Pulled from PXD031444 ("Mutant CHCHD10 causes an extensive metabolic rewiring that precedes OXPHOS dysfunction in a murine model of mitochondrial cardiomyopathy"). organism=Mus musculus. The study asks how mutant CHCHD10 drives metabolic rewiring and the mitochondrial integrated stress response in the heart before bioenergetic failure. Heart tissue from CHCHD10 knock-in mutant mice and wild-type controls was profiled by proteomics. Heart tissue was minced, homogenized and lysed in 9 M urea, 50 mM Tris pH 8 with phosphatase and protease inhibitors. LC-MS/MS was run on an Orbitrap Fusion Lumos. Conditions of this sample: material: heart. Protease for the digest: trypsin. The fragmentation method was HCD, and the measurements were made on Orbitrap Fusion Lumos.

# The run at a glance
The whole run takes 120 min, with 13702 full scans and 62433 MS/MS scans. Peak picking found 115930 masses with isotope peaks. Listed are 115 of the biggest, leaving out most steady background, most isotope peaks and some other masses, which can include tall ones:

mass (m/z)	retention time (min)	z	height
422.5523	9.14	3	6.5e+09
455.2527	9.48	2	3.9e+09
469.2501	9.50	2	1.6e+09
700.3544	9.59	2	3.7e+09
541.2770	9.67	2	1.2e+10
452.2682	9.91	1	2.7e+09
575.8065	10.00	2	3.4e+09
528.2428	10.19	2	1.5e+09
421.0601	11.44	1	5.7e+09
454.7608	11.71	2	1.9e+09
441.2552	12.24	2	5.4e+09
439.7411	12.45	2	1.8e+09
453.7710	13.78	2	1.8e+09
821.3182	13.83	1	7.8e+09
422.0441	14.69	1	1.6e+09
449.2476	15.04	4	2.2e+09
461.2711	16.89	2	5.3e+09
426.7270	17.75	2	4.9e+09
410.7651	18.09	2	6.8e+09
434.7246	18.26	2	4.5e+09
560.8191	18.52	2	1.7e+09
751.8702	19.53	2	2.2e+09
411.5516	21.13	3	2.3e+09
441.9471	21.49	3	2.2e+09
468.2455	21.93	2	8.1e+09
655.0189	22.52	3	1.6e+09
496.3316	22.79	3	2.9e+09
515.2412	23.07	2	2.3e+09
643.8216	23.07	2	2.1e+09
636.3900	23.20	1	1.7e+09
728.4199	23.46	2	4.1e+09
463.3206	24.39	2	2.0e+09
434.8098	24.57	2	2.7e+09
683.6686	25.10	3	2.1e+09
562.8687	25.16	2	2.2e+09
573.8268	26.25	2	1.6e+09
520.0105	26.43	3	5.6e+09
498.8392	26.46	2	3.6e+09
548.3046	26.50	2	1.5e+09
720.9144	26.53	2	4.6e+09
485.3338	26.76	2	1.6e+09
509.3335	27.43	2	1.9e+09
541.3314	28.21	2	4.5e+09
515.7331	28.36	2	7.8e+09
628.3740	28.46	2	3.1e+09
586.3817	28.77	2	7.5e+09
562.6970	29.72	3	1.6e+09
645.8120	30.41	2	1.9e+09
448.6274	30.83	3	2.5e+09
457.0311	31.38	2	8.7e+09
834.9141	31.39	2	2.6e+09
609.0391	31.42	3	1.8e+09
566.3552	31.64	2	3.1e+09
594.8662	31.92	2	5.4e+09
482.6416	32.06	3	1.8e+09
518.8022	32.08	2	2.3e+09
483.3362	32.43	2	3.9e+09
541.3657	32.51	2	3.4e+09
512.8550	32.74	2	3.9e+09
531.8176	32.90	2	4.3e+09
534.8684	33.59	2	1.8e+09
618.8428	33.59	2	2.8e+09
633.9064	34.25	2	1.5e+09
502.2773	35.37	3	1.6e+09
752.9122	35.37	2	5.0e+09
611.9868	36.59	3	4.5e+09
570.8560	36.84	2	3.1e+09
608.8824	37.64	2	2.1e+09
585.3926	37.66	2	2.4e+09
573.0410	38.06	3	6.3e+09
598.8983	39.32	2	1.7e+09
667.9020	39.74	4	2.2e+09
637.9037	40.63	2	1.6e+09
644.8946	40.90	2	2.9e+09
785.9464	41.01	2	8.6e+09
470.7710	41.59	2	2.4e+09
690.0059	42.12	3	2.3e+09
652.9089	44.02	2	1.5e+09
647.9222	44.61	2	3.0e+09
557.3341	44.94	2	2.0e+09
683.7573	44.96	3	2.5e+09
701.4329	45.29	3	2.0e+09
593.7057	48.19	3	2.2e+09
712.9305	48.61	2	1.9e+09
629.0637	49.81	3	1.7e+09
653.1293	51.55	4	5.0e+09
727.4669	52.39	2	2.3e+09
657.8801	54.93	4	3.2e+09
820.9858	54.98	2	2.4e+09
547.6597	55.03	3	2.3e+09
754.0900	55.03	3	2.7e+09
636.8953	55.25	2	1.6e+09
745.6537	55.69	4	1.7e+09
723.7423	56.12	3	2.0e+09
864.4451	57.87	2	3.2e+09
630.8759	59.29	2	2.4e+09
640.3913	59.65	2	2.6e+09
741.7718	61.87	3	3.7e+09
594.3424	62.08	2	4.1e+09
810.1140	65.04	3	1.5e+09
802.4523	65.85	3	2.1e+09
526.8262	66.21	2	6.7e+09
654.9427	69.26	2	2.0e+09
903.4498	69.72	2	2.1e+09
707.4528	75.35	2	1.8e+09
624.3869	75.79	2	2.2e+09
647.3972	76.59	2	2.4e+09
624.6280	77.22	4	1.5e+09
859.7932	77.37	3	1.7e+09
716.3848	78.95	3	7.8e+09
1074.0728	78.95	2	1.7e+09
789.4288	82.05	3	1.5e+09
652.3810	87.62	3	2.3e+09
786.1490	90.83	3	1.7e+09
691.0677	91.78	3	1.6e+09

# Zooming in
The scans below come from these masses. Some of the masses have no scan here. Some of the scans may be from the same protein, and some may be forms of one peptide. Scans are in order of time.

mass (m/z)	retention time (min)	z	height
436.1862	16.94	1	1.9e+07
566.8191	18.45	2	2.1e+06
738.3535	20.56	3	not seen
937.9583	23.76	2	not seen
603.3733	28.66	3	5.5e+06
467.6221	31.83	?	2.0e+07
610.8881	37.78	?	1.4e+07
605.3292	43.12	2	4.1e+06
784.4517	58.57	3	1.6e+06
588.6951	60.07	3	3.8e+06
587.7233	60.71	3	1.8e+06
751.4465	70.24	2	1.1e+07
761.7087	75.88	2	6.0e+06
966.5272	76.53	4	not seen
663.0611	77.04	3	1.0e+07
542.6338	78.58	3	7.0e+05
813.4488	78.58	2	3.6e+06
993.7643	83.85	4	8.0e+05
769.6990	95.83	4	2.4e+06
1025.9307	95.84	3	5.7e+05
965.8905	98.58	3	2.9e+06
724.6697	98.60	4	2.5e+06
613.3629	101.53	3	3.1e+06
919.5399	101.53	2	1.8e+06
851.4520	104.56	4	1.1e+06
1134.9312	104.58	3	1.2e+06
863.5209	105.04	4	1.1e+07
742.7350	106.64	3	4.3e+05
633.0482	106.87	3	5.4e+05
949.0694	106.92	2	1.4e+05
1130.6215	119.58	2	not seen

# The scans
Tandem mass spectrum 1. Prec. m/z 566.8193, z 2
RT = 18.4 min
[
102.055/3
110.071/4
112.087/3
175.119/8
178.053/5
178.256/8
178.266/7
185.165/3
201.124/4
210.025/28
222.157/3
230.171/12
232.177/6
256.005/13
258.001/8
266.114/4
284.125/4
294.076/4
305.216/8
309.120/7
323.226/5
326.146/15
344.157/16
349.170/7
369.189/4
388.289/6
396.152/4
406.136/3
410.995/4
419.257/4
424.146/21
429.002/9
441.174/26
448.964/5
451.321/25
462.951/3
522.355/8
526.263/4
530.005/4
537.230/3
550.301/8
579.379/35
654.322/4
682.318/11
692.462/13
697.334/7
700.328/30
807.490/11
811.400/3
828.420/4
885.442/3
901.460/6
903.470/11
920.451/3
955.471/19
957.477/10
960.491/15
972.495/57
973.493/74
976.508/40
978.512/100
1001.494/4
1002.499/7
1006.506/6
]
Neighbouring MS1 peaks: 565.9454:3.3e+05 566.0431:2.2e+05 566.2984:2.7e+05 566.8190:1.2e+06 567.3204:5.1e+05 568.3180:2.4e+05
Call: NPNDLQK[TMTpro]
Chance of being right: 0.90
From: Transport and Golgi organization protein 1 homolog (Mia3, Q8BI84)
Annotated peaks:
* 451.321 = y1
* 579.379 = y2
* 692.462 = y3
* 807.490 = y4
* 326.146 = b3
* 441.174 = b4
* 682.318 = b6
* 309.120 = b3-17
* 424.146 = b4-17
* 537.230 = b5-17
* 654.322 = a6
* 305.216 = intact tag

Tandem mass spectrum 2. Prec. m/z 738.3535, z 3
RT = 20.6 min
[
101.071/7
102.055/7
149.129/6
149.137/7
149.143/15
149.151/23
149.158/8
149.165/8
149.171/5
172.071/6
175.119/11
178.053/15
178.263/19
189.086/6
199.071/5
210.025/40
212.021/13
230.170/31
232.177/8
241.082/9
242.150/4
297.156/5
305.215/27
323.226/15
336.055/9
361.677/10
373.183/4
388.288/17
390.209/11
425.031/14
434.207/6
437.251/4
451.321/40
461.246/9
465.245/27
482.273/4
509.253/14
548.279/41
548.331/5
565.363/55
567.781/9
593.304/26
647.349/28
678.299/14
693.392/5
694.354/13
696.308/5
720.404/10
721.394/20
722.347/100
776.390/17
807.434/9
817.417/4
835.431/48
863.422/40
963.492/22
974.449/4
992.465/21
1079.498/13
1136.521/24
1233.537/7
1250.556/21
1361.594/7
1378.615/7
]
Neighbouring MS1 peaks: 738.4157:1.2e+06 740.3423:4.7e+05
Call: [TMTpro]-C[Carbamidomethyl]QEIQNGSESEVSASQR
Chance of being right: 0.99
From: Protein SGT1 homolog (Sugt1, Q9CX34)
Annotated peaks:
* 175.119 = y1
* 390.209 = y3
* 461.246 = y4
* 548.279 = y5
* 647.349 = y6
* 776.390 = y7
* 863.422 = y8
* 992.465 = y9
* 1079.498 = y10
* 1136.521 = y11
* 1250.556 = y12
* 1378.615 = y13
* 465.245 = b1
* 593.304 = b2
* 722.347 = b3
* 835.431 = b4
* 963.492 = b5
* 373.183 = y3-17
* 974.449 = y9-18
* 1233.537 = y12-17
* 1361.594 = y13-17
* 817.417 = b4-18
* 437.251 = a1
* 694.354 = a3
* 807.434 = a4
* 172.071 = internal NG
* 242.150 = internal IQ
* 101.071 = imm. Q
* 102.055 = imm. E
* 305.215 = intact tag

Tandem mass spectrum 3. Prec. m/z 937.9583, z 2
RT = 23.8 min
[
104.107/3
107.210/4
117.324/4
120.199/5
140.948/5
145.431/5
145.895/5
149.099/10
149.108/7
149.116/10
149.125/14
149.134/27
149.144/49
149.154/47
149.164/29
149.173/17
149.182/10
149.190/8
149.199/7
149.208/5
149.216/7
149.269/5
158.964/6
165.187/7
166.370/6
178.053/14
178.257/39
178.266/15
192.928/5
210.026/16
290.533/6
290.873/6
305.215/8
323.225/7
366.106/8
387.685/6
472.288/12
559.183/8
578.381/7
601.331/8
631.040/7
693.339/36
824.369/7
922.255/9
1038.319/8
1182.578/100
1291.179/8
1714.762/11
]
Call: [TMTpro]-SEGDPSNGPEELPSR
Chance of being right: 0.60
From: Raftlin (Rftn1, Q6A0D4), if the peptide is right
Annotated peaks:
* 472.288 = y4
* 601.331 = y5
* 1182.578 = y11
* 693.339 = b4
* 305.215 = intact tag

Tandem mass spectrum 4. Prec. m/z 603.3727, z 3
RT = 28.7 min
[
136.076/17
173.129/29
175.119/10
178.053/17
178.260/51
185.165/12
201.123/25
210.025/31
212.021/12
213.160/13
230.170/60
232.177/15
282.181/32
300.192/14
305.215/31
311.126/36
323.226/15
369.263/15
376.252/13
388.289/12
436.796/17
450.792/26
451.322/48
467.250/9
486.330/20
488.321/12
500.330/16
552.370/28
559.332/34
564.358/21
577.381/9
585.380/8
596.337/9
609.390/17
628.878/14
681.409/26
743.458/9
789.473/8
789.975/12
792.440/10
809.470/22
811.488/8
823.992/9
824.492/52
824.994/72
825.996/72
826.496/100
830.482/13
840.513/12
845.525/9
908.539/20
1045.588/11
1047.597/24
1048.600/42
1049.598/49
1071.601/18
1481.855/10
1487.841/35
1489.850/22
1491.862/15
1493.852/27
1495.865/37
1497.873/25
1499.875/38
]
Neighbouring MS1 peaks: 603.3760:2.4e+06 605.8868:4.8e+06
Call: [TMTpro]-K[TMTpro]YVQETK[TMTpro]
Chance of being right: 0.90
From: Transport and Golgi organization protein 1 homolog (Mia3, Q8BI84)
Annotated peaks:
* 451.322 = y1
* 552.370 = y2
* 681.409 = y3
* 809.470 = y4
* 908.539 = y5
* 1071.601 = y6
* 369.263 = b1^2+
* 450.792 = b2^2+
* 500.330 = b3^2+
* 564.358 = b4^2+
* 628.878 = b5^2+
* 792.440 = y4-17
* 136.076 = imm. Y
* 305.215 = intact tag

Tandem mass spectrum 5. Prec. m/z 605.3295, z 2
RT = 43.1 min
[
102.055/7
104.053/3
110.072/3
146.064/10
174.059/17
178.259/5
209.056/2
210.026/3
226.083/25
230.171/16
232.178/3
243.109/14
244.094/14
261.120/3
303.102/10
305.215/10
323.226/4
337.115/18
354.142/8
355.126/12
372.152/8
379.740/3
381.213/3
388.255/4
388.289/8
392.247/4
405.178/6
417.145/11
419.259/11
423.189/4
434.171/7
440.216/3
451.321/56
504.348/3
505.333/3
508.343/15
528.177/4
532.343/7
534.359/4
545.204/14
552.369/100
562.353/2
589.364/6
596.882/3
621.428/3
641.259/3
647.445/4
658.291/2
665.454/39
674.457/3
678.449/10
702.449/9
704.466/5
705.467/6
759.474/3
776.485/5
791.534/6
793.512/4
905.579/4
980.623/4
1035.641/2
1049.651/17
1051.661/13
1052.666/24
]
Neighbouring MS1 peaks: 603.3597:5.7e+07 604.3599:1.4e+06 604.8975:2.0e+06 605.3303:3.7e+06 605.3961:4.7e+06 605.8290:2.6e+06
Call: [Acetyl]-MENQLTK[TMTpro]
Chance of being right: 0.99
From: Peroxisomal carnitine O-octanoyltransferase (Crot, Q9DC50)
Annotated peaks:
* 451.321 = y1
* 552.369 = y2
* 665.454 = y3
* 793.512 = y4
* 174.059 = b1
* 303.102 = b2
* 417.145 = b3
* 545.204 = b4
* 658.291 = b5
* 534.359 = y2-18
* 647.445 = y3-18
* 776.485 = y4-17
* 388.255 = y4-18^2+
* 528.177 = b4-17
* 641.259 = b5-17
* 146.064 = a1
* 226.083 = internal EN-18
* 243.109 = internal NQ
* 244.094 = internal EN
* 354.142 = internal ENQ-18
* 372.152 = internal ENQ
* 102.055 = imm. E
* 104.053 = imm. M
* 305.215 = intact tag

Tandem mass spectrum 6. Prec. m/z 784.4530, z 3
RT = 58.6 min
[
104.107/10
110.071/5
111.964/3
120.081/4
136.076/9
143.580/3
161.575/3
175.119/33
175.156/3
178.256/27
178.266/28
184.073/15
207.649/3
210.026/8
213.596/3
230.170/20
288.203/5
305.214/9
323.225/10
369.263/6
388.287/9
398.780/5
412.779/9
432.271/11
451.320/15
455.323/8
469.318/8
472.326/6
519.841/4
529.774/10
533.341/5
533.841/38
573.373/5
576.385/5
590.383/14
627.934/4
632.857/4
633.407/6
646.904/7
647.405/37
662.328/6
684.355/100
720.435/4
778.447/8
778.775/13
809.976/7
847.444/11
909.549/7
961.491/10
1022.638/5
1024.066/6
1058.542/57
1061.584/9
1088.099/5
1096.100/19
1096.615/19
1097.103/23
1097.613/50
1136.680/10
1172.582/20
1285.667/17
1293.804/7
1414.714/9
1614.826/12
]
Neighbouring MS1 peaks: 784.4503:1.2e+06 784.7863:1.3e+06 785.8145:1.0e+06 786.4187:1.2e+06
Call: [TMTpro]-K[TMTpro]SLELNPNNC[Carbamidomethyl]TALLR
Chance of being right: 0.99
From: Protein SGT1 homolog (Sugt1, Q9CX34)
Annotated peaks:
* 175.119 = y1
* 288.203 = y2
* 472.326 = y4
* 573.373 = y5
* 847.444 = y7
* 961.491 = y8
* 1058.542 = y9
* 529.774 = y9^2+
* 1172.582 = y10
* 1285.667 = y11
* 1414.714 = y12
* 1614.826 = y14
* 369.263 = b1^2+
* 412.779 = b2^2+
* 469.318 = b3^2+
* 533.841 = b4^2+
* 590.383 = b5^2+
* 1293.804 = b6
* 647.405 = b6^2+
* 809.976 = b9^2+
* 1024.066 = b13-17^2+
* 778.447 = p-18^3+
* 778.775 = p-17^3+
* 305.214 = intact tag

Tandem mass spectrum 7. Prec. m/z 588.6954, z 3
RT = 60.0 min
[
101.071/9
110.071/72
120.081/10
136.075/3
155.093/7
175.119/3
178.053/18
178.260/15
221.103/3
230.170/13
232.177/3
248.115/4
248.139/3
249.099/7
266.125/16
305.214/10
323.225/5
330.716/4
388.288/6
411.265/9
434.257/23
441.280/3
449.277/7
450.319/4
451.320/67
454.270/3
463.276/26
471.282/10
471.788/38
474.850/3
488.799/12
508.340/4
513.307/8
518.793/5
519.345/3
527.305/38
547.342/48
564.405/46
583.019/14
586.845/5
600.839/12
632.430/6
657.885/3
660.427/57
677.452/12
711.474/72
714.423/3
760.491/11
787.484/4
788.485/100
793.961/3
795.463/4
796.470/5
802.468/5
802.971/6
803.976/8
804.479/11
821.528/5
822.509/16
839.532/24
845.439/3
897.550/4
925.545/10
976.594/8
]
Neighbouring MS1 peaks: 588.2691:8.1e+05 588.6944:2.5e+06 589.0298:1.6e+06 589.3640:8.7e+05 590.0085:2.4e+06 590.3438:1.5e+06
Call: [TMTpro]-ELLQHQFLK[TMTpro]
Chance of being right: 0.99
From: Serine/threonine-protein kinase PAK 1 (Pak1, O88643)
Annotated peaks:
* 451.320 = y1
* 564.405 = y2
* 711.474 = y3
* 839.532 = y4
* 976.594 = y5
* 488.799 = y5^2+
* 434.257 = b1
* 547.342 = b2
* 660.427 = b3
* 788.485 = b4
* 925.545 = b5
* 463.276 = b5^2+
* 527.305 = b6^2+
* 600.839 = b7^2+
* 822.509 = y4-17
* 454.270 = b5-18^2+
* 518.793 = b6-17^2+
* 519.345 = a2
* 632.430 = a3
* 760.491 = a4
* 897.550 = a5
* 583.019 = p-17^3+
* 266.125 = internal QH
* 101.071 = imm. Q
* 110.071 = imm. H
* 120.081 = imm. F
* 305.214 = intact tag

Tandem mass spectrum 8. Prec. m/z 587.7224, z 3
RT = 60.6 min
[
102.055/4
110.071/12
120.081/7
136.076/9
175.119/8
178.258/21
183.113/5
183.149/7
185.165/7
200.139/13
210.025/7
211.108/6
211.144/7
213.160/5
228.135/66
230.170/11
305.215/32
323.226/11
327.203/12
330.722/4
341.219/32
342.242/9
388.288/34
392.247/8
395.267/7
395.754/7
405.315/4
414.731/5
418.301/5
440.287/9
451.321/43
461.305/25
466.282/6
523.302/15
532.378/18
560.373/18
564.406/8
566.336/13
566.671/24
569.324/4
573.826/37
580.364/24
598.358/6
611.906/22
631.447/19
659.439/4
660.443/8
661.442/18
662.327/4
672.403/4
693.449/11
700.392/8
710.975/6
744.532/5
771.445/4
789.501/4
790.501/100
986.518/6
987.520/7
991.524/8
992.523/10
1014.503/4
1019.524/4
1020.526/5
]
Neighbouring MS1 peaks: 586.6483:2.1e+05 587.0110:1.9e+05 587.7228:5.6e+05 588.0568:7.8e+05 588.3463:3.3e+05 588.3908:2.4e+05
Call: LNLVVK[TMTpro]PLEK[TMTpro]
Chance of being right: 0.99
From: Ubiquitin-like protein 4A (Ubl4a, P21126)
Annotated peaks:
* 451.321 = y1
* 580.364 = y2
* 693.449 = y3
* 790.501 = y4
* 395.754 = y4^2+
* 611.906 = y5^2+
* 661.442 = y6^2+
* 710.975 = y7^2+
* 228.135 = b2
* 341.219 = b3
* 440.287 = b4
* 211.108 = b2-17
* 200.139 = a2
* 183.149 = internal PL-28
* 185.165 = internal LV-28
* 211.144 = internal PL
* 213.160 = internal LV
* 327.203 = internal NLV
* 532.378 = internal VK[TMTpro]
* 631.447 = internal VVK[TMTpro]
* 744.532 = internal LVVK[TMTpro]
* 102.055 = imm. E
* 305.215 = intact tag

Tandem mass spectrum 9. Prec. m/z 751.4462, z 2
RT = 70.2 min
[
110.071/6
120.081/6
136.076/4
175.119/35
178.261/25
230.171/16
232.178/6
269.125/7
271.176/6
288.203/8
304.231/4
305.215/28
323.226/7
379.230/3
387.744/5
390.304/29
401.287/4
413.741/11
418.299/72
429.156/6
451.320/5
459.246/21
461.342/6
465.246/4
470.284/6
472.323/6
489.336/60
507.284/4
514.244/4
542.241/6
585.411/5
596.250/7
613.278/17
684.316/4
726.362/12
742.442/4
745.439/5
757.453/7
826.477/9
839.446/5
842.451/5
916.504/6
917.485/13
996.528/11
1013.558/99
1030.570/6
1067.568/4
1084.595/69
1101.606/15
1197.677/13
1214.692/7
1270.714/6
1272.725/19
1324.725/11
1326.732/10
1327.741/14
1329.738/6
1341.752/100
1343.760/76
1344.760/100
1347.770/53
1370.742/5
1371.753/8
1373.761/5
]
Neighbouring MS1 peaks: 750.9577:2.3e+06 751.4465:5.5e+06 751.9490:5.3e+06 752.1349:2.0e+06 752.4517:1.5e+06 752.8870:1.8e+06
Call: [TMTpro]-LAPGNC[Carbamidomethyl]LAILR
Chance of being right: 0.99
From: Kelch-like protein 41 (Klhl41, A2AUC9)
Annotated peaks:
* 175.119 = y1
* 288.203 = y2
* 401.287 = y3
* 472.323 = y4
* 585.411 = y5
* 745.439 = y6
* 916.504 = y8
* 1013.558 = y9
* 507.284 = y9^2+
* 1084.595 = y10
* 418.299 = b1
* 489.336 = b2
* 757.453 = b5
* 917.485 = b6
* 1030.570 = b7
* 1101.606 = b8
* 1214.692 = b9
* 271.176 = y2-17
* 842.451 = y7-17
* 996.528 = y9-17
* 1067.568 = y10-17
* 390.304 = a1
* 461.342 = a2
* 742.442 = p-18^2+
* 269.125 = internal PGN
* 429.156 = internal PGNC[Carbamidomethyl]
* 542.241 = internal PGNC[Carbamidomethyl]L
* 613.278 = internal PGNC[Carbamidomethyl]LA
* 305.215 = intact tag

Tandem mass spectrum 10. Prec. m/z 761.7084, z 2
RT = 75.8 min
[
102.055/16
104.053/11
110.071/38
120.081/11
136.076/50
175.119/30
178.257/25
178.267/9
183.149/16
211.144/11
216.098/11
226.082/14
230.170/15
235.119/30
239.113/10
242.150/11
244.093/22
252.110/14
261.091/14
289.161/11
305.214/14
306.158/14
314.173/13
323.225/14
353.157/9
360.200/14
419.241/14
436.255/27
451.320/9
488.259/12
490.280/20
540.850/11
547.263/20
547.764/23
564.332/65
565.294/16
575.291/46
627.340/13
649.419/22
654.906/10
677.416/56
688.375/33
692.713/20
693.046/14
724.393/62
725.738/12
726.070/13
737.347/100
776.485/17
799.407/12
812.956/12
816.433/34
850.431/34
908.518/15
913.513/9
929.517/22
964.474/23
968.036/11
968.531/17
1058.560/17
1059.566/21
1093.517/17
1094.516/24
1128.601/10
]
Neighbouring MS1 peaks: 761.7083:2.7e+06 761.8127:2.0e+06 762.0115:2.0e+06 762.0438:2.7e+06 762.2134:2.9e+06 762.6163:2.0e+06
Call: no reliable match
A peptide near this m/z would explain some peaks: [TMTpro]-MEGDLNEMEIQLSQANR, charge 3, m/z 761.38; its peaks: y1 175.119, y2 289.161, y3 360.200, y4 488.259, b2 565.294, y5 575.291, y6 688.375, b4 737.347, y7 816.433, b5 850.431, y8 929.517, b6 964.474, y9 1058.560, b7 1093.517

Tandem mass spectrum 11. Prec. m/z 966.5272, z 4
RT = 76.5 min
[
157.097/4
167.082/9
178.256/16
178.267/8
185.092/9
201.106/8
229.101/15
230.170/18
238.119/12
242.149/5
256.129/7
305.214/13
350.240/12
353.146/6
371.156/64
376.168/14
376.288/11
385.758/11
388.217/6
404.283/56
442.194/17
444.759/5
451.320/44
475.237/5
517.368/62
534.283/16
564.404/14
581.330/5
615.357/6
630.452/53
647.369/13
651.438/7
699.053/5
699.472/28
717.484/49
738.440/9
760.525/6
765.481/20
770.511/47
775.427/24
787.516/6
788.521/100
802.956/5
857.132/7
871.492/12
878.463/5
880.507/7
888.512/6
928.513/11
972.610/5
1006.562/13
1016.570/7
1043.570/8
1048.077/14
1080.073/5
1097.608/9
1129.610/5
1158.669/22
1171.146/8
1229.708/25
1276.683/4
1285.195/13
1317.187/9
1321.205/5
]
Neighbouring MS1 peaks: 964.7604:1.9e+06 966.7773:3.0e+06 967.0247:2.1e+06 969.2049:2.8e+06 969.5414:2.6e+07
Call: no peptide assigned
A peptide near this m/z would explain some peaks: [TMTpro]-VIISAPSADAPM[Oxidation]FVMGVNHEK[TMTpro]YDNSLK[TMTpro], charge 4, m/z 966.27; its peaks: y1 451.320, b2 517.368, y2 564.404, b3 630.452, y3 651.438, b4 717.484, y4 765.481, b5 788.521, y5 880.507, b7 972.610, y6 1043.570, b9 1158.669, b10 1229.708

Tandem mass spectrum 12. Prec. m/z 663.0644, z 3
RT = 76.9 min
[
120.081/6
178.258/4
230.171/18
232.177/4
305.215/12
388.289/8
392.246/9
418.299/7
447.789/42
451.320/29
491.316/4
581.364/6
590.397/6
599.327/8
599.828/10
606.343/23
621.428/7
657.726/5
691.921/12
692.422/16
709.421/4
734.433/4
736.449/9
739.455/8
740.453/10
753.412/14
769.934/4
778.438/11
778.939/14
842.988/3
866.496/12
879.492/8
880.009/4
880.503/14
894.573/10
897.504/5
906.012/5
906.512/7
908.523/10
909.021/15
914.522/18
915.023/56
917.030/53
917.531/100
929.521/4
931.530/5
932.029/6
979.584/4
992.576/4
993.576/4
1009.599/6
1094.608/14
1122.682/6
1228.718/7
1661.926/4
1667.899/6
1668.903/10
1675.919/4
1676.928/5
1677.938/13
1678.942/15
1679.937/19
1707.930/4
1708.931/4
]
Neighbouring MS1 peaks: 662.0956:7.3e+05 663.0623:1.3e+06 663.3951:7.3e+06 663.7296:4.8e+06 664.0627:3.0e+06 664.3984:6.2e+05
Call: [TMTpro]-LYQSTLLQDGLK[TMTpro]
Chance of being right: 0.90
From: Kelch-like protein 41 (Klhl41, A2AUC9)
Annotated peaks:
* 451.320 = y1
* 621.428 = y3
* 736.449 = y4
* 418.299 = b1
* 581.364 = b2
* 709.421 = b3
* 897.504 = b5
* 778.438 = b4-18
* 879.492 = b5-18
* 992.576 = b6-18
* 305.215 = intact tag
* 993.576 = b6-18 M+1
Probably mixed in: [TMTpro]-SVDFLLDSSLRK[TMTpro], charge 3, m/z 663.40; its peaks: b2 491.316, b3 606.343, b4 753.412, b5 866.496, y5 894.573, b6 979.584, y6 1009.599, b7 1094.608, y7 1122.682

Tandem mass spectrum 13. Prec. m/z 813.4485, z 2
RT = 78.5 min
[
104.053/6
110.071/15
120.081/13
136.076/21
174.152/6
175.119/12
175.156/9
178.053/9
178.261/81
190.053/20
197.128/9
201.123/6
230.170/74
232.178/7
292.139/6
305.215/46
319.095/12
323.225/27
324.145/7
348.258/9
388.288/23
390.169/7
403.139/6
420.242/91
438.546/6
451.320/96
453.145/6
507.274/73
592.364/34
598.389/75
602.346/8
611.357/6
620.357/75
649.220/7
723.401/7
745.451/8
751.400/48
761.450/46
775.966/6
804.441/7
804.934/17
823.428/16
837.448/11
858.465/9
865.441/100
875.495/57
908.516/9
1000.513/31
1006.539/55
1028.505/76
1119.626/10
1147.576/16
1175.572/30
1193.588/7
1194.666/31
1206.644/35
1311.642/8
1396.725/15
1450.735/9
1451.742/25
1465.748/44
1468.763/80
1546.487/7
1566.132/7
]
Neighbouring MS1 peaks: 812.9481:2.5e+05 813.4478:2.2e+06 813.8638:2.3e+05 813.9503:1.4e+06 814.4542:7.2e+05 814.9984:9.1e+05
Call: [TMTpro]-DSIMNYFK[TMTpro]
Chance of being right: 0.99
From: Peroxisomal carnitine O-octanoyltransferase (Crot, Q9DC50)
Annotated peaks:
* 451.320 = y1
* 598.389 = y2
* 761.450 = y3
* 875.495 = y4
* 1006.539 = y5
* 1119.626 = y6
* 1206.644 = y7
* 420.242 = b1
* 507.274 = b2
* 620.357 = b3
* 751.400 = b4
* 865.441 = b5
* 1028.505 = b6
* 1175.572 = b7
* 858.465 = y4-17
* 602.346 = b3-18
* 592.364 = a3
* 723.401 = a4
* 837.448 = a5
* 1000.513 = a6
* 1147.576 = a7
* 804.441 = p-18^2+
* 804.934 = p-17^2+
* 201.123 = internal SI
* 104.053 = imm. M
* 120.081 = imm. F
* 136.076 = imm. Y
* 305.215 = intact tag

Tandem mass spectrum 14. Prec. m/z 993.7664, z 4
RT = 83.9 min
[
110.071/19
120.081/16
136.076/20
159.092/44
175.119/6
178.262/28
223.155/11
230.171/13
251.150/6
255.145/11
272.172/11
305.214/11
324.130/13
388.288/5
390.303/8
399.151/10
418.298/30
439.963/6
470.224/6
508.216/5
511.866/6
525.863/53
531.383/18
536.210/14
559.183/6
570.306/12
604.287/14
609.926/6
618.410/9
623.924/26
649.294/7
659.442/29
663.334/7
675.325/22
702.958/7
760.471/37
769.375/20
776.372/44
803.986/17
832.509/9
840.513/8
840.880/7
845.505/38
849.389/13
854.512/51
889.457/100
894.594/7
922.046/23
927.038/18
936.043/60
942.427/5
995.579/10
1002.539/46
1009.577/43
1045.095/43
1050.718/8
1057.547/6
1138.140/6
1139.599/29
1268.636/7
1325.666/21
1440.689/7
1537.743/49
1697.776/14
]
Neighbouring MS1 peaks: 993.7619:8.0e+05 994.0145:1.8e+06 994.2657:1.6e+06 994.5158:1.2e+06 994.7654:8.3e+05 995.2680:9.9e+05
Call: [TMTpro]-LISK[TMTpro]PVASDSTYFAWC[Carbamidomethyl]PDGEHILTATC[Carbamidomethyl]APR
Chance of being right: 0.99
From: Eukaryotic translation initiation factor 2A (Eif2a, Q8BJW6)
Annotated peaks:
* 175.119 = y1
* 272.172 = y2
* 604.287 = y5
* 675.325 = y6
* 776.372 = y7
* 889.457 = y8
* 1002.539 = y9
* 1139.599 = y10
* 570.306 = y10^2+
* 1268.636 = y11
* 1325.666 = y12
* 663.334 = y12^2+
* 1440.689 = y13
* 1537.743 = y14
* 769.375 = y14^2+
* 1697.776 = y15
* 849.389 = y15^2+
* 942.427 = y16^2+
* 418.298 = b1
* 531.383 = b2
* 618.410 = b3
* 1050.718 = b4
* 525.863 = b4^2+
* 623.924 = b6^2+
* 659.442 = b7^2+
* 702.958 = b8^2+
* 760.471 = b9^2+
* 803.986 = b10^2+
* 854.512 = b11^2+
* 936.043 = b12^2+
* 1009.577 = b13^2+
* 1045.095 = b14^2+
* 1138.140 = b15^2+
* 255.145 = y2-17
* 840.880 = y15-17^2+
* 845.505 = b11-18^2+
* 927.038 = b12-18^2+
* 390.303 = a1
* 223.155 = internal HI-28
* 251.150 = internal HI
* 324.130 = internal GEH
* 399.151 = internal PDGE
* 470.224 = internal PVASD
* 536.210 = internal PDGEH
* 649.294 = internal PDGEHI
* 110.071 = imm. H
* 120.081 = imm. F
* 136.076 = imm. Y
* 159.092 = imm. W
* 305.214 = intact tag

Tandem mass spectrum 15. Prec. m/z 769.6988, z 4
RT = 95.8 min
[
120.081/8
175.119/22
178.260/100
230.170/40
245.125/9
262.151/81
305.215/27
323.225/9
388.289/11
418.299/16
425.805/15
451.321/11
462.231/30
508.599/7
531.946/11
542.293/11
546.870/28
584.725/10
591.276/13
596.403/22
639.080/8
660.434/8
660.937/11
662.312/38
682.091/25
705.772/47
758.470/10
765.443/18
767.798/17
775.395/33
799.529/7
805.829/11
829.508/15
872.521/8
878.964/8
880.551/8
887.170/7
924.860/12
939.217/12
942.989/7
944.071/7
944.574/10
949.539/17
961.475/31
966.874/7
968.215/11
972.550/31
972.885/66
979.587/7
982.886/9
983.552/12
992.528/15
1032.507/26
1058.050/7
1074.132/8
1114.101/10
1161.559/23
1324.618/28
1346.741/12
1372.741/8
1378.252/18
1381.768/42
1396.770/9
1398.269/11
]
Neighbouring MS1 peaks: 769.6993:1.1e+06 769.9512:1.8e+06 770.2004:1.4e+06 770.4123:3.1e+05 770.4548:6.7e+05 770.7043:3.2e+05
Call: [TMTpro]-LK[TMTpro]LEVQK[TMTpro]YEAWLAEAESR
Chance of being right: 0.99
From: Cdc42-interacting protein 4 (Trip10, Q8CJ53)
Annotated peaks:
* 175.119 = y1
* 262.151 = y2
* 462.231 = y4
* 591.276 = y5
* 662.312 = y6
* 775.395 = y7
* 961.475 = y8
* 1032.507 = y9
* 1161.559 = y10
* 1324.618 = y11
* 878.964 = y12^2+
* 942.989 = y13^2+
* 992.528 = y14^2+
* 418.299 = b1
* 425.805 = b2^2+
* 546.870 = b4^2+
* 596.403 = b5^2+
* 660.434 = b6^2+
* 584.725 = b7^3+
* 639.080 = b8^3+
* 682.091 = b9^3+
* 705.772 = b10^3+
* 767.798 = b11^3+
* 245.125 = y2-17
* 765.443 = p-17^4+
* 305.215 = intact tag
* 660.937 = b6^2+ M+1

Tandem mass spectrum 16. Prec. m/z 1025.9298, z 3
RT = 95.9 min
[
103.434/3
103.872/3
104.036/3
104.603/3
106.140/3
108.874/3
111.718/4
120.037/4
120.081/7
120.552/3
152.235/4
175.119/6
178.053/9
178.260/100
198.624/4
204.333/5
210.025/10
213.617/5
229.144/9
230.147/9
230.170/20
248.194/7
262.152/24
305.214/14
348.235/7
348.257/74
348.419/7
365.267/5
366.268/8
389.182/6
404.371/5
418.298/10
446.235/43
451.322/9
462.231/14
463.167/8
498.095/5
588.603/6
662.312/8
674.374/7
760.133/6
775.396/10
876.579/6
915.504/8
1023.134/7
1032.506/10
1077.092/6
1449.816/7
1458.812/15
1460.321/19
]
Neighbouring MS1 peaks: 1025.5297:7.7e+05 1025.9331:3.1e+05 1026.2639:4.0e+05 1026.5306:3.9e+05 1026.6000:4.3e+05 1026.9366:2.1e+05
The same neutral mass as scan 15, at another charge and at about the same time. The peaks in common include scan 15's b1, y1, y2, y4, y6, y7 and y9.
Call: [TMTpro]-LK[TMTpro]LEVQK[TMTpro]YEAWLAEAESR
Chance of being right: 0.90
From: Cdc42-interacting protein 4 (Trip10, Q8CJ53)
Annotated peaks:
* 175.119 = y1
* 262.152 = y2
* 462.231 = y4
* 662.312 = y6
* 775.396 = y7
* 1032.506 = y9
* 418.298 = b1
* 876.579 = b7^2+
* 305.214 = intact tag

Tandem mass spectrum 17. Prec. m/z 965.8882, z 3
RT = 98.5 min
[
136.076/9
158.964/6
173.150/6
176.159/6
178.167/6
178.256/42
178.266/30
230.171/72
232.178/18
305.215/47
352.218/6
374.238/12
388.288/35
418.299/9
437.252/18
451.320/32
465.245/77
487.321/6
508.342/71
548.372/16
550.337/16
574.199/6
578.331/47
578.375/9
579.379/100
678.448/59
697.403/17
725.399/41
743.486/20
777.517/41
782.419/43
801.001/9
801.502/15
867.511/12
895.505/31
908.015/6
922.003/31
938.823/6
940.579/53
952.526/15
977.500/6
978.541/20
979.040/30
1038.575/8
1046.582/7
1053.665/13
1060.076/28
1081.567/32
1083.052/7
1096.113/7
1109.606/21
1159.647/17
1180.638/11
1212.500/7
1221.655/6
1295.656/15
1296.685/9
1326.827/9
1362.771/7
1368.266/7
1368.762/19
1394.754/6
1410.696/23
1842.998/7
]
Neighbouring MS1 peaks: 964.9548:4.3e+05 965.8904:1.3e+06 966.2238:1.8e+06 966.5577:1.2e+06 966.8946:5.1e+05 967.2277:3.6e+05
Call: [TMTpro]-C[Carbamidomethyl]LFGLGEVDDK[TMTpro]IYVVAGK[TMTpro]
Chance of being right: 0.99
From: Kelch-like protein 41 (Klhl41, A2AUC9)
Annotated peaks:
* 451.320 = y1
* 508.342 = y2
* 579.379 = y3
* 678.448 = y4
* 777.517 = y5
* 940.579 = y6
* 1053.665 = y7
* 743.486 = y8^2+
* 801.001 = y9^2+
* 465.245 = b1
* 578.331 = b2
* 725.399 = b3
* 782.419 = b4
* 895.505 = b5
* 952.526 = b6
* 1081.567 = b7
* 1180.638 = b8
* 1295.656 = b9
* 1410.696 = b10
* 1842.998 = b11
* 922.003 = b11^2+
* 978.541 = b12^2+
* 1060.076 = b13^2+
* 1109.606 = b14^2+
* 437.252 = a1
* 550.337 = a2
* 697.403 = a3
* 867.511 = a5
* 136.076 = imm. Y
* 305.215 = intact tag
* 801.502 = y9^2+ M+1
* 979.040 = b12^2+ M+1

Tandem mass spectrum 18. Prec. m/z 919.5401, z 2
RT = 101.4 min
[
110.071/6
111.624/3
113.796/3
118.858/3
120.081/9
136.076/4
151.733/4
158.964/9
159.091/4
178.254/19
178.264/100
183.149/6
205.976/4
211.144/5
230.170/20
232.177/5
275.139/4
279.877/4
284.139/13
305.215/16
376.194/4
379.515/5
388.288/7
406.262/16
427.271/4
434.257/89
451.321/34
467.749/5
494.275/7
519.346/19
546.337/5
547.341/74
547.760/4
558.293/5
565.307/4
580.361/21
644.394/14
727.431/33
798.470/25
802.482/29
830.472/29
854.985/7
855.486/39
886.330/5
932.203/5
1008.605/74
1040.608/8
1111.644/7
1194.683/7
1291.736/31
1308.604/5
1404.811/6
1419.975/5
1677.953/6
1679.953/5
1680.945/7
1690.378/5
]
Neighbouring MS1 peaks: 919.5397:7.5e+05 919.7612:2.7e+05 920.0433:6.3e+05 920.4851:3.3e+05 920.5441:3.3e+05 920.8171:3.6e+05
Call: [TMTpro]-ELPWPLAFEK[TMTpro]
Chance of being right: 0.99
From: Dipeptidyl peptidase 3 (Dpp3, Q99KK7)
Annotated peaks:
* 451.321 = y1
* 580.361 = y2
* 727.431 = y3
* 798.470 = y4
* 1008.605 = y6
* 1194.683 = y7
* 1291.736 = y8
* 1404.811 = y9
* 434.257 = b1
* 547.341 = b2
* 644.394 = b3
* 830.472 = b4
* 1040.608 = b6
* 1111.644 = b7
* 406.262 = a1
* 519.346 = a2
* 802.482 = a4
* 183.149 = internal LP-28
* 211.144 = internal LP
* 284.139 = internal PW
* 494.275 = internal LPWP
* 558.293 = internal PLAFE
* 120.081 = imm. F
* 159.091 = imm. W
* 305.215 = intact tag

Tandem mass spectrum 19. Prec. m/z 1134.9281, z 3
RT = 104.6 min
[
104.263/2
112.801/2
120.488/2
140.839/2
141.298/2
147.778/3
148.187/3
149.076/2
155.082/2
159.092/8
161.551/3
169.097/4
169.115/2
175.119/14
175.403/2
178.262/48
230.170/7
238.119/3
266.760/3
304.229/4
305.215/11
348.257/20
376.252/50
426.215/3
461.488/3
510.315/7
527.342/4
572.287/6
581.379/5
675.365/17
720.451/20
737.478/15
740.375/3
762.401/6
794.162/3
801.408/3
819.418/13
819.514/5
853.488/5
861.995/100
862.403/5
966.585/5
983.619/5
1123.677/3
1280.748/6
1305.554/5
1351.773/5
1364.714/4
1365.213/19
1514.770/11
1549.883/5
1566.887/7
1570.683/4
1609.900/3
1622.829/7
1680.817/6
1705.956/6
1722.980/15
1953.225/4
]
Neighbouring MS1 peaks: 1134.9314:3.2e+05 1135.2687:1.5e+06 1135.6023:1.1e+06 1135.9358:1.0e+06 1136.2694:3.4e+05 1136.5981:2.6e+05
Call: [TMTpro]-APSDSGPGTSFLGSDPAWASNLFVPLPVRR
Chance of being right: 0.90
From: Phytanoyl-CoA dioxygenase domain-containing protein 1 (Phyhd1, Q9DB26)
Annotated peaks:
* 175.119 = y1
* 527.342 = y4
* 737.478 = y6
* 983.619 = y8
* 1722.980 = y15
* 861.995 = y15^2+
* 1364.714 = y26^2+
* 376.252 = b1
* 675.365 = b4
* 762.401 = b5
* 819.418 = b6
* 1680.817 = b15
* 510.315 = y4-17
* 720.451 = y6-17
* 819.514 = y7-17
* 966.585 = y8-17
* 1280.748 = y11-17
* 1705.956 = y15-17
* 853.488 = y15-17^2+
* 801.408 = b6-18
* 348.257 = a1
* 155.082 = internal GP
* 169.097 = internal PA
* 426.215 = internal PAWA
* 159.092 = imm. W
* 305.215 = intact tag

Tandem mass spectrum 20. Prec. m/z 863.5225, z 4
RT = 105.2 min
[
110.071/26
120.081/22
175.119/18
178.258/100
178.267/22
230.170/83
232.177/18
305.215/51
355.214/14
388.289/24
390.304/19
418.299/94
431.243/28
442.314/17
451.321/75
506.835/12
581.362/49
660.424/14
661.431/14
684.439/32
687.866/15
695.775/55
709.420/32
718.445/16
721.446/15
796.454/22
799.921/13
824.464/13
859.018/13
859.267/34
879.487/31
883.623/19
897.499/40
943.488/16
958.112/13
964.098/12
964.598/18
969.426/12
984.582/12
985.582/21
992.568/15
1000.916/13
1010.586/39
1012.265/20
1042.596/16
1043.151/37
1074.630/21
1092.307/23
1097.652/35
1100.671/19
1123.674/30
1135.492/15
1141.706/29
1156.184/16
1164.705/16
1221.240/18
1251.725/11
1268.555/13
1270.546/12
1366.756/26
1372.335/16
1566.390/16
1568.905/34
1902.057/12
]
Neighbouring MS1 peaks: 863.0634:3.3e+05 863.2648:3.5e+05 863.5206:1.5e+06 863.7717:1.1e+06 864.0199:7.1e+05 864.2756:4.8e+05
Relative to scan 12, the neutral mass is about 1463.89 Da heavier. The peaks in common include scan 12's b1, b2, b3, b5 and y1.
Call: [TMTpro]-LYQSTLLQDGLK[TMTpro]DLLEEK[TMTpro]K[TMTpro]
Chance of being right: 0.99
From: Kelch-like protein 41 (Klhl41, A2AUC9)
Annotated peaks:
* 451.321 = y1
* 883.623 = y2
* 442.314 = y2^2+
* 506.835 = y3^2+
* 1141.706 = y4
* 684.439 = y6^2+
* 958.112 = y8^2+
* 1043.151 = y10^2+
* 695.775 = y10^3+
* 1100.671 = y11^2+
* 1164.705 = y12^2+
* 1221.240 = y13^2+
* 418.299 = b1
* 581.362 = b2
* 709.420 = b3
* 796.454 = b4
* 897.499 = b5
* 1010.586 = b6
* 1123.674 = b7
* 1251.725 = b8
* 1366.756 = b9
* 1042.596 = b13^2+
* 1000.916 = b18^3+
* 1156.184 = y12-17^2+
* 879.487 = b5-18
* 992.568 = b6-18
* 390.304 = a1
* 859.018 = p-18^4+
* 859.267 = p-17^4+
* 718.445 = internal DGLK[TMTpro]
* 305.215 = intact tag

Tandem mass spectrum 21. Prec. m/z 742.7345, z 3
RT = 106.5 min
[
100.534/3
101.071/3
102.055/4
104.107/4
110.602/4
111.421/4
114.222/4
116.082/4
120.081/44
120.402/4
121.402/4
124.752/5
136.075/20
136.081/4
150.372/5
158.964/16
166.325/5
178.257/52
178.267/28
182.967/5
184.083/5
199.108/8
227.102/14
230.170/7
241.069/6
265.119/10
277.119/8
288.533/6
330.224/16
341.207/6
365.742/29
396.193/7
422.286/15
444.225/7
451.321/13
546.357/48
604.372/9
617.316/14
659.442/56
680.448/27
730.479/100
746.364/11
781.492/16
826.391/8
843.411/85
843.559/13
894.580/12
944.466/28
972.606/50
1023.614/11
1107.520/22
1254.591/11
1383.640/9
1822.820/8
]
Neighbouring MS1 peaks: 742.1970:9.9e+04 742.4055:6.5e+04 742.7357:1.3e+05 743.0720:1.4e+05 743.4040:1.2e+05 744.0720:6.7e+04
Call: [TMTpro]-AGLLALEFYTPEAANWR
Chance of being right: 0.99
From: Dipeptidyl peptidase 3 (Dpp3, Q99KK7)
Annotated peaks:
* 617.316 = y5
* 746.364 = y6
* 843.411 = y7
* 944.466 = y8
* 1107.520 = y9
* 1254.591 = y10
* 1383.640 = y11
* 546.357 = b3
* 659.442 = b4
* 730.479 = b5
* 843.559 = b6
* 972.606 = b7
* 826.391 = y7-17
* 199.108 = internal TP
* 227.102 = internal PE
* 265.119 = internal YT
* 277.119 = internal EF
* 102.055 = imm. E
* 120.081 = imm. F
* 136.075 = imm. Y

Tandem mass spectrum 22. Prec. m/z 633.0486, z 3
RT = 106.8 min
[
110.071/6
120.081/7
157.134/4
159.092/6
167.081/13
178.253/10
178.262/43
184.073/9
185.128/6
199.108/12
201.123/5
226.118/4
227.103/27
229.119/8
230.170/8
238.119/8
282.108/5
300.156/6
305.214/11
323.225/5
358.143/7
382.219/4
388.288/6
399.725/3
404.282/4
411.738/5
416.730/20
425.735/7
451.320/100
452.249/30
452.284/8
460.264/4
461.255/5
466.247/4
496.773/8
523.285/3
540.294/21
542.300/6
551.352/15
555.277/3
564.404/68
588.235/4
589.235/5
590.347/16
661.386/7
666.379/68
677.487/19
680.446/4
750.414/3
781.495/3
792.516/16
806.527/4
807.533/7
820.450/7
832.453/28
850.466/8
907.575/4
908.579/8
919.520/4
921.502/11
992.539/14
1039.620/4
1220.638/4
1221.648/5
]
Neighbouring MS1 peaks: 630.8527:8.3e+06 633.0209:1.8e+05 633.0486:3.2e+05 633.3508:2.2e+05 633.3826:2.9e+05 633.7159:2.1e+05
Call: [TMTpro]-FVDPSAALDLLK[TMTpro]
Chance of being right: 0.99
From: Ubiquitin carboxyl-terminal hydrolase 28 (Usp28, Q5I043)
Annotated peaks:
* 451.320 = y1
* 564.404 = y2
* 677.487 = y3
* 792.516 = y4
* 452.284 = b1
* 551.352 = b2
* 666.379 = b3
* 850.466 = b5
* 921.502 = b6
* 992.539 = b7
* 832.453 = b5-18
* 157.134 = internal AL-28
* 185.128 = internal AL
* 201.123 = internal LD-28
* 229.119 = internal LD
* 300.156 = internal ALD
* 555.277 = internal PSAALD
* 120.081 = imm. F
* 305.214 = intact tag

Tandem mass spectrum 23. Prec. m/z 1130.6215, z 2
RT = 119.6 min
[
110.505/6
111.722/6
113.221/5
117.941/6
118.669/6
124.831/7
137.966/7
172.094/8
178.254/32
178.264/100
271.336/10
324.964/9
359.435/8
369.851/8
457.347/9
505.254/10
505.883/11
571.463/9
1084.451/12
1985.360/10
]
Call: no confident match

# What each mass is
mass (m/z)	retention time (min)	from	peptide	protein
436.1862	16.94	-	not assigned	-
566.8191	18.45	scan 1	NPNDLQK[TMTpro]	Mia3
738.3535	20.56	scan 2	[TMTpro]-C[Carbamidomethyl]QEIQNGSESEVSASQR	Sugt1
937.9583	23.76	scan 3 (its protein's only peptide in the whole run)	[TMTpro]-SEGDPSNGPEELPSR (uncertain)	Rftn1, if the peptide is right (rests on one peptide)
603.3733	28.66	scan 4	[TMTpro]-K[TMTpro]YVQETK[TMTpro]	Mia3
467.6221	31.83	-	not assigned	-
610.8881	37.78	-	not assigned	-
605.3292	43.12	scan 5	[Acetyl]-MENQLTK[TMTpro]	Crot
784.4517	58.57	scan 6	[TMTpro]-K[TMTpro]SLELNPNNC[Carbamidomethyl]TALLR	Sugt1
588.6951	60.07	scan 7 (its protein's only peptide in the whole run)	[TMTpro]-ELLQHQFLK[TMTpro]	Pak1 (rests on one peptide)
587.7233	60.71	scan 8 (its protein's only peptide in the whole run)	LNLVVK[TMTpro]PLEK[TMTpro]	Ubl4a (rests on one peptide)
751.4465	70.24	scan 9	[TMTpro]-LAPGNC[Carbamidomethyl]LAILR	Klhl41
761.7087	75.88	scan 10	not assigned	-
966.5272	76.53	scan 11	not assigned	-
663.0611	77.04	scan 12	[TMTpro]-LYQSTLLQDGLK[TMTpro]	Klhl41
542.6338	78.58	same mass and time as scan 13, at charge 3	[TMTpro]-DSIMNYFK[TMTpro]	Crot
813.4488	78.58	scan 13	[TMTpro]-DSIMNYFK[TMTpro]	Crot
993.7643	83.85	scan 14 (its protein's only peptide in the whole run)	[TMTpro]-LISK[TMTpro]PVASDSTYFAWC[Carbamidomethyl]PDGEHILTATC[Carbamidomethyl]APR	Eif2a (rests on one peptide)
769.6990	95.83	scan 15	[TMTpro]-LK[TMTpro]LEVQK[TMTpro]YEAWLAEAESR	Trip10
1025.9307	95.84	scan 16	[TMTpro]-LK[TMTpro]LEVQK[TMTpro]YEAWLAEAESR	Trip10
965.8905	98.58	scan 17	[TMTpro]-C[Carbamidomethyl]LFGLGEVDDK[TMTpro]IYVVAGK[TMTpro]	Klhl41
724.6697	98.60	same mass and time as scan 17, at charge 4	[TMTpro]-C[Carbamidomethyl]LFGLGEVDDK[TMTpro]IYVVAGK[TMTpro]	Klhl41
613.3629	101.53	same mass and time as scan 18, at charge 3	[TMTpro]-ELPWPLAFEK[TMTpro]	Dpp3
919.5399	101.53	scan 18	[TMTpro]-ELPWPLAFEK[TMTpro]	Dpp3
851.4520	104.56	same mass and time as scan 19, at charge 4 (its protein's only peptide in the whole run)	[TMTpro]-APSDSGPGTSFLGSDPAWASNLFVPLPVRR	Phyhd1 (rests on one peptide)
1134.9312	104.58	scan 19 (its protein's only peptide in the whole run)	[TMTpro]-APSDSGPGTSFLGSDPAWASNLFVPLPVRR	Phyhd1 (rests on one peptide)
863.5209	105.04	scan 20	[TMTpro]-LYQSTLLQDGLK[TMTpro]DLLEEK[TMTpro]K[TMTpro]	Klhl41
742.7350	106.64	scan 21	[TMTpro]-AGLLALEFYTPEAANWR	Dpp3
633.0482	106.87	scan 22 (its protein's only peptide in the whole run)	[TMTpro]-FVDPSAALDLLK[TMTpro]	Usp28 (rests on one peptide)
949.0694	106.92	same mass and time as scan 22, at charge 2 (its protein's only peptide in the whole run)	[TMTpro]-FVDPSAALDLLK[TMTpro]	Usp28 (rests on one peptide)
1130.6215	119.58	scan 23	not assigned	-

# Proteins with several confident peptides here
- Scans 1 and 4: 2 peptides of Transport and Golgi organization protein 1 homolog (Mia3, Q8BI84). These scans cover residues 828-834 and 1273-1279 of its 1930 residues.
- Scans 2 and 6: 2 peptides of Protein SGT1 homolog (Sugt1, Q9CX34). These scans cover residues 70-84 and 122-138 of its 336 residues.
- Scans 5 and 13: 2 peptides of Peroxisomal carnitine O-octanoyltransferase (Crot, Q9DC50). These scans cover residues 1-7 and 174-181 of its 612 residues.
- Scans 9, 12, 17 and 20: 4 peptides of Kelch-like protein 41 (Klhl41, A2AUC9). These scans cover residues 13-31, 130-140 and 389-406 of its 606 residues.
- Scans 18 and 21: 2 peptides of Dipeptidyl peptidase 3 (Dpp3, Q99KK7). These scans cover residues 356-365 and 549-565 of its 738 residues.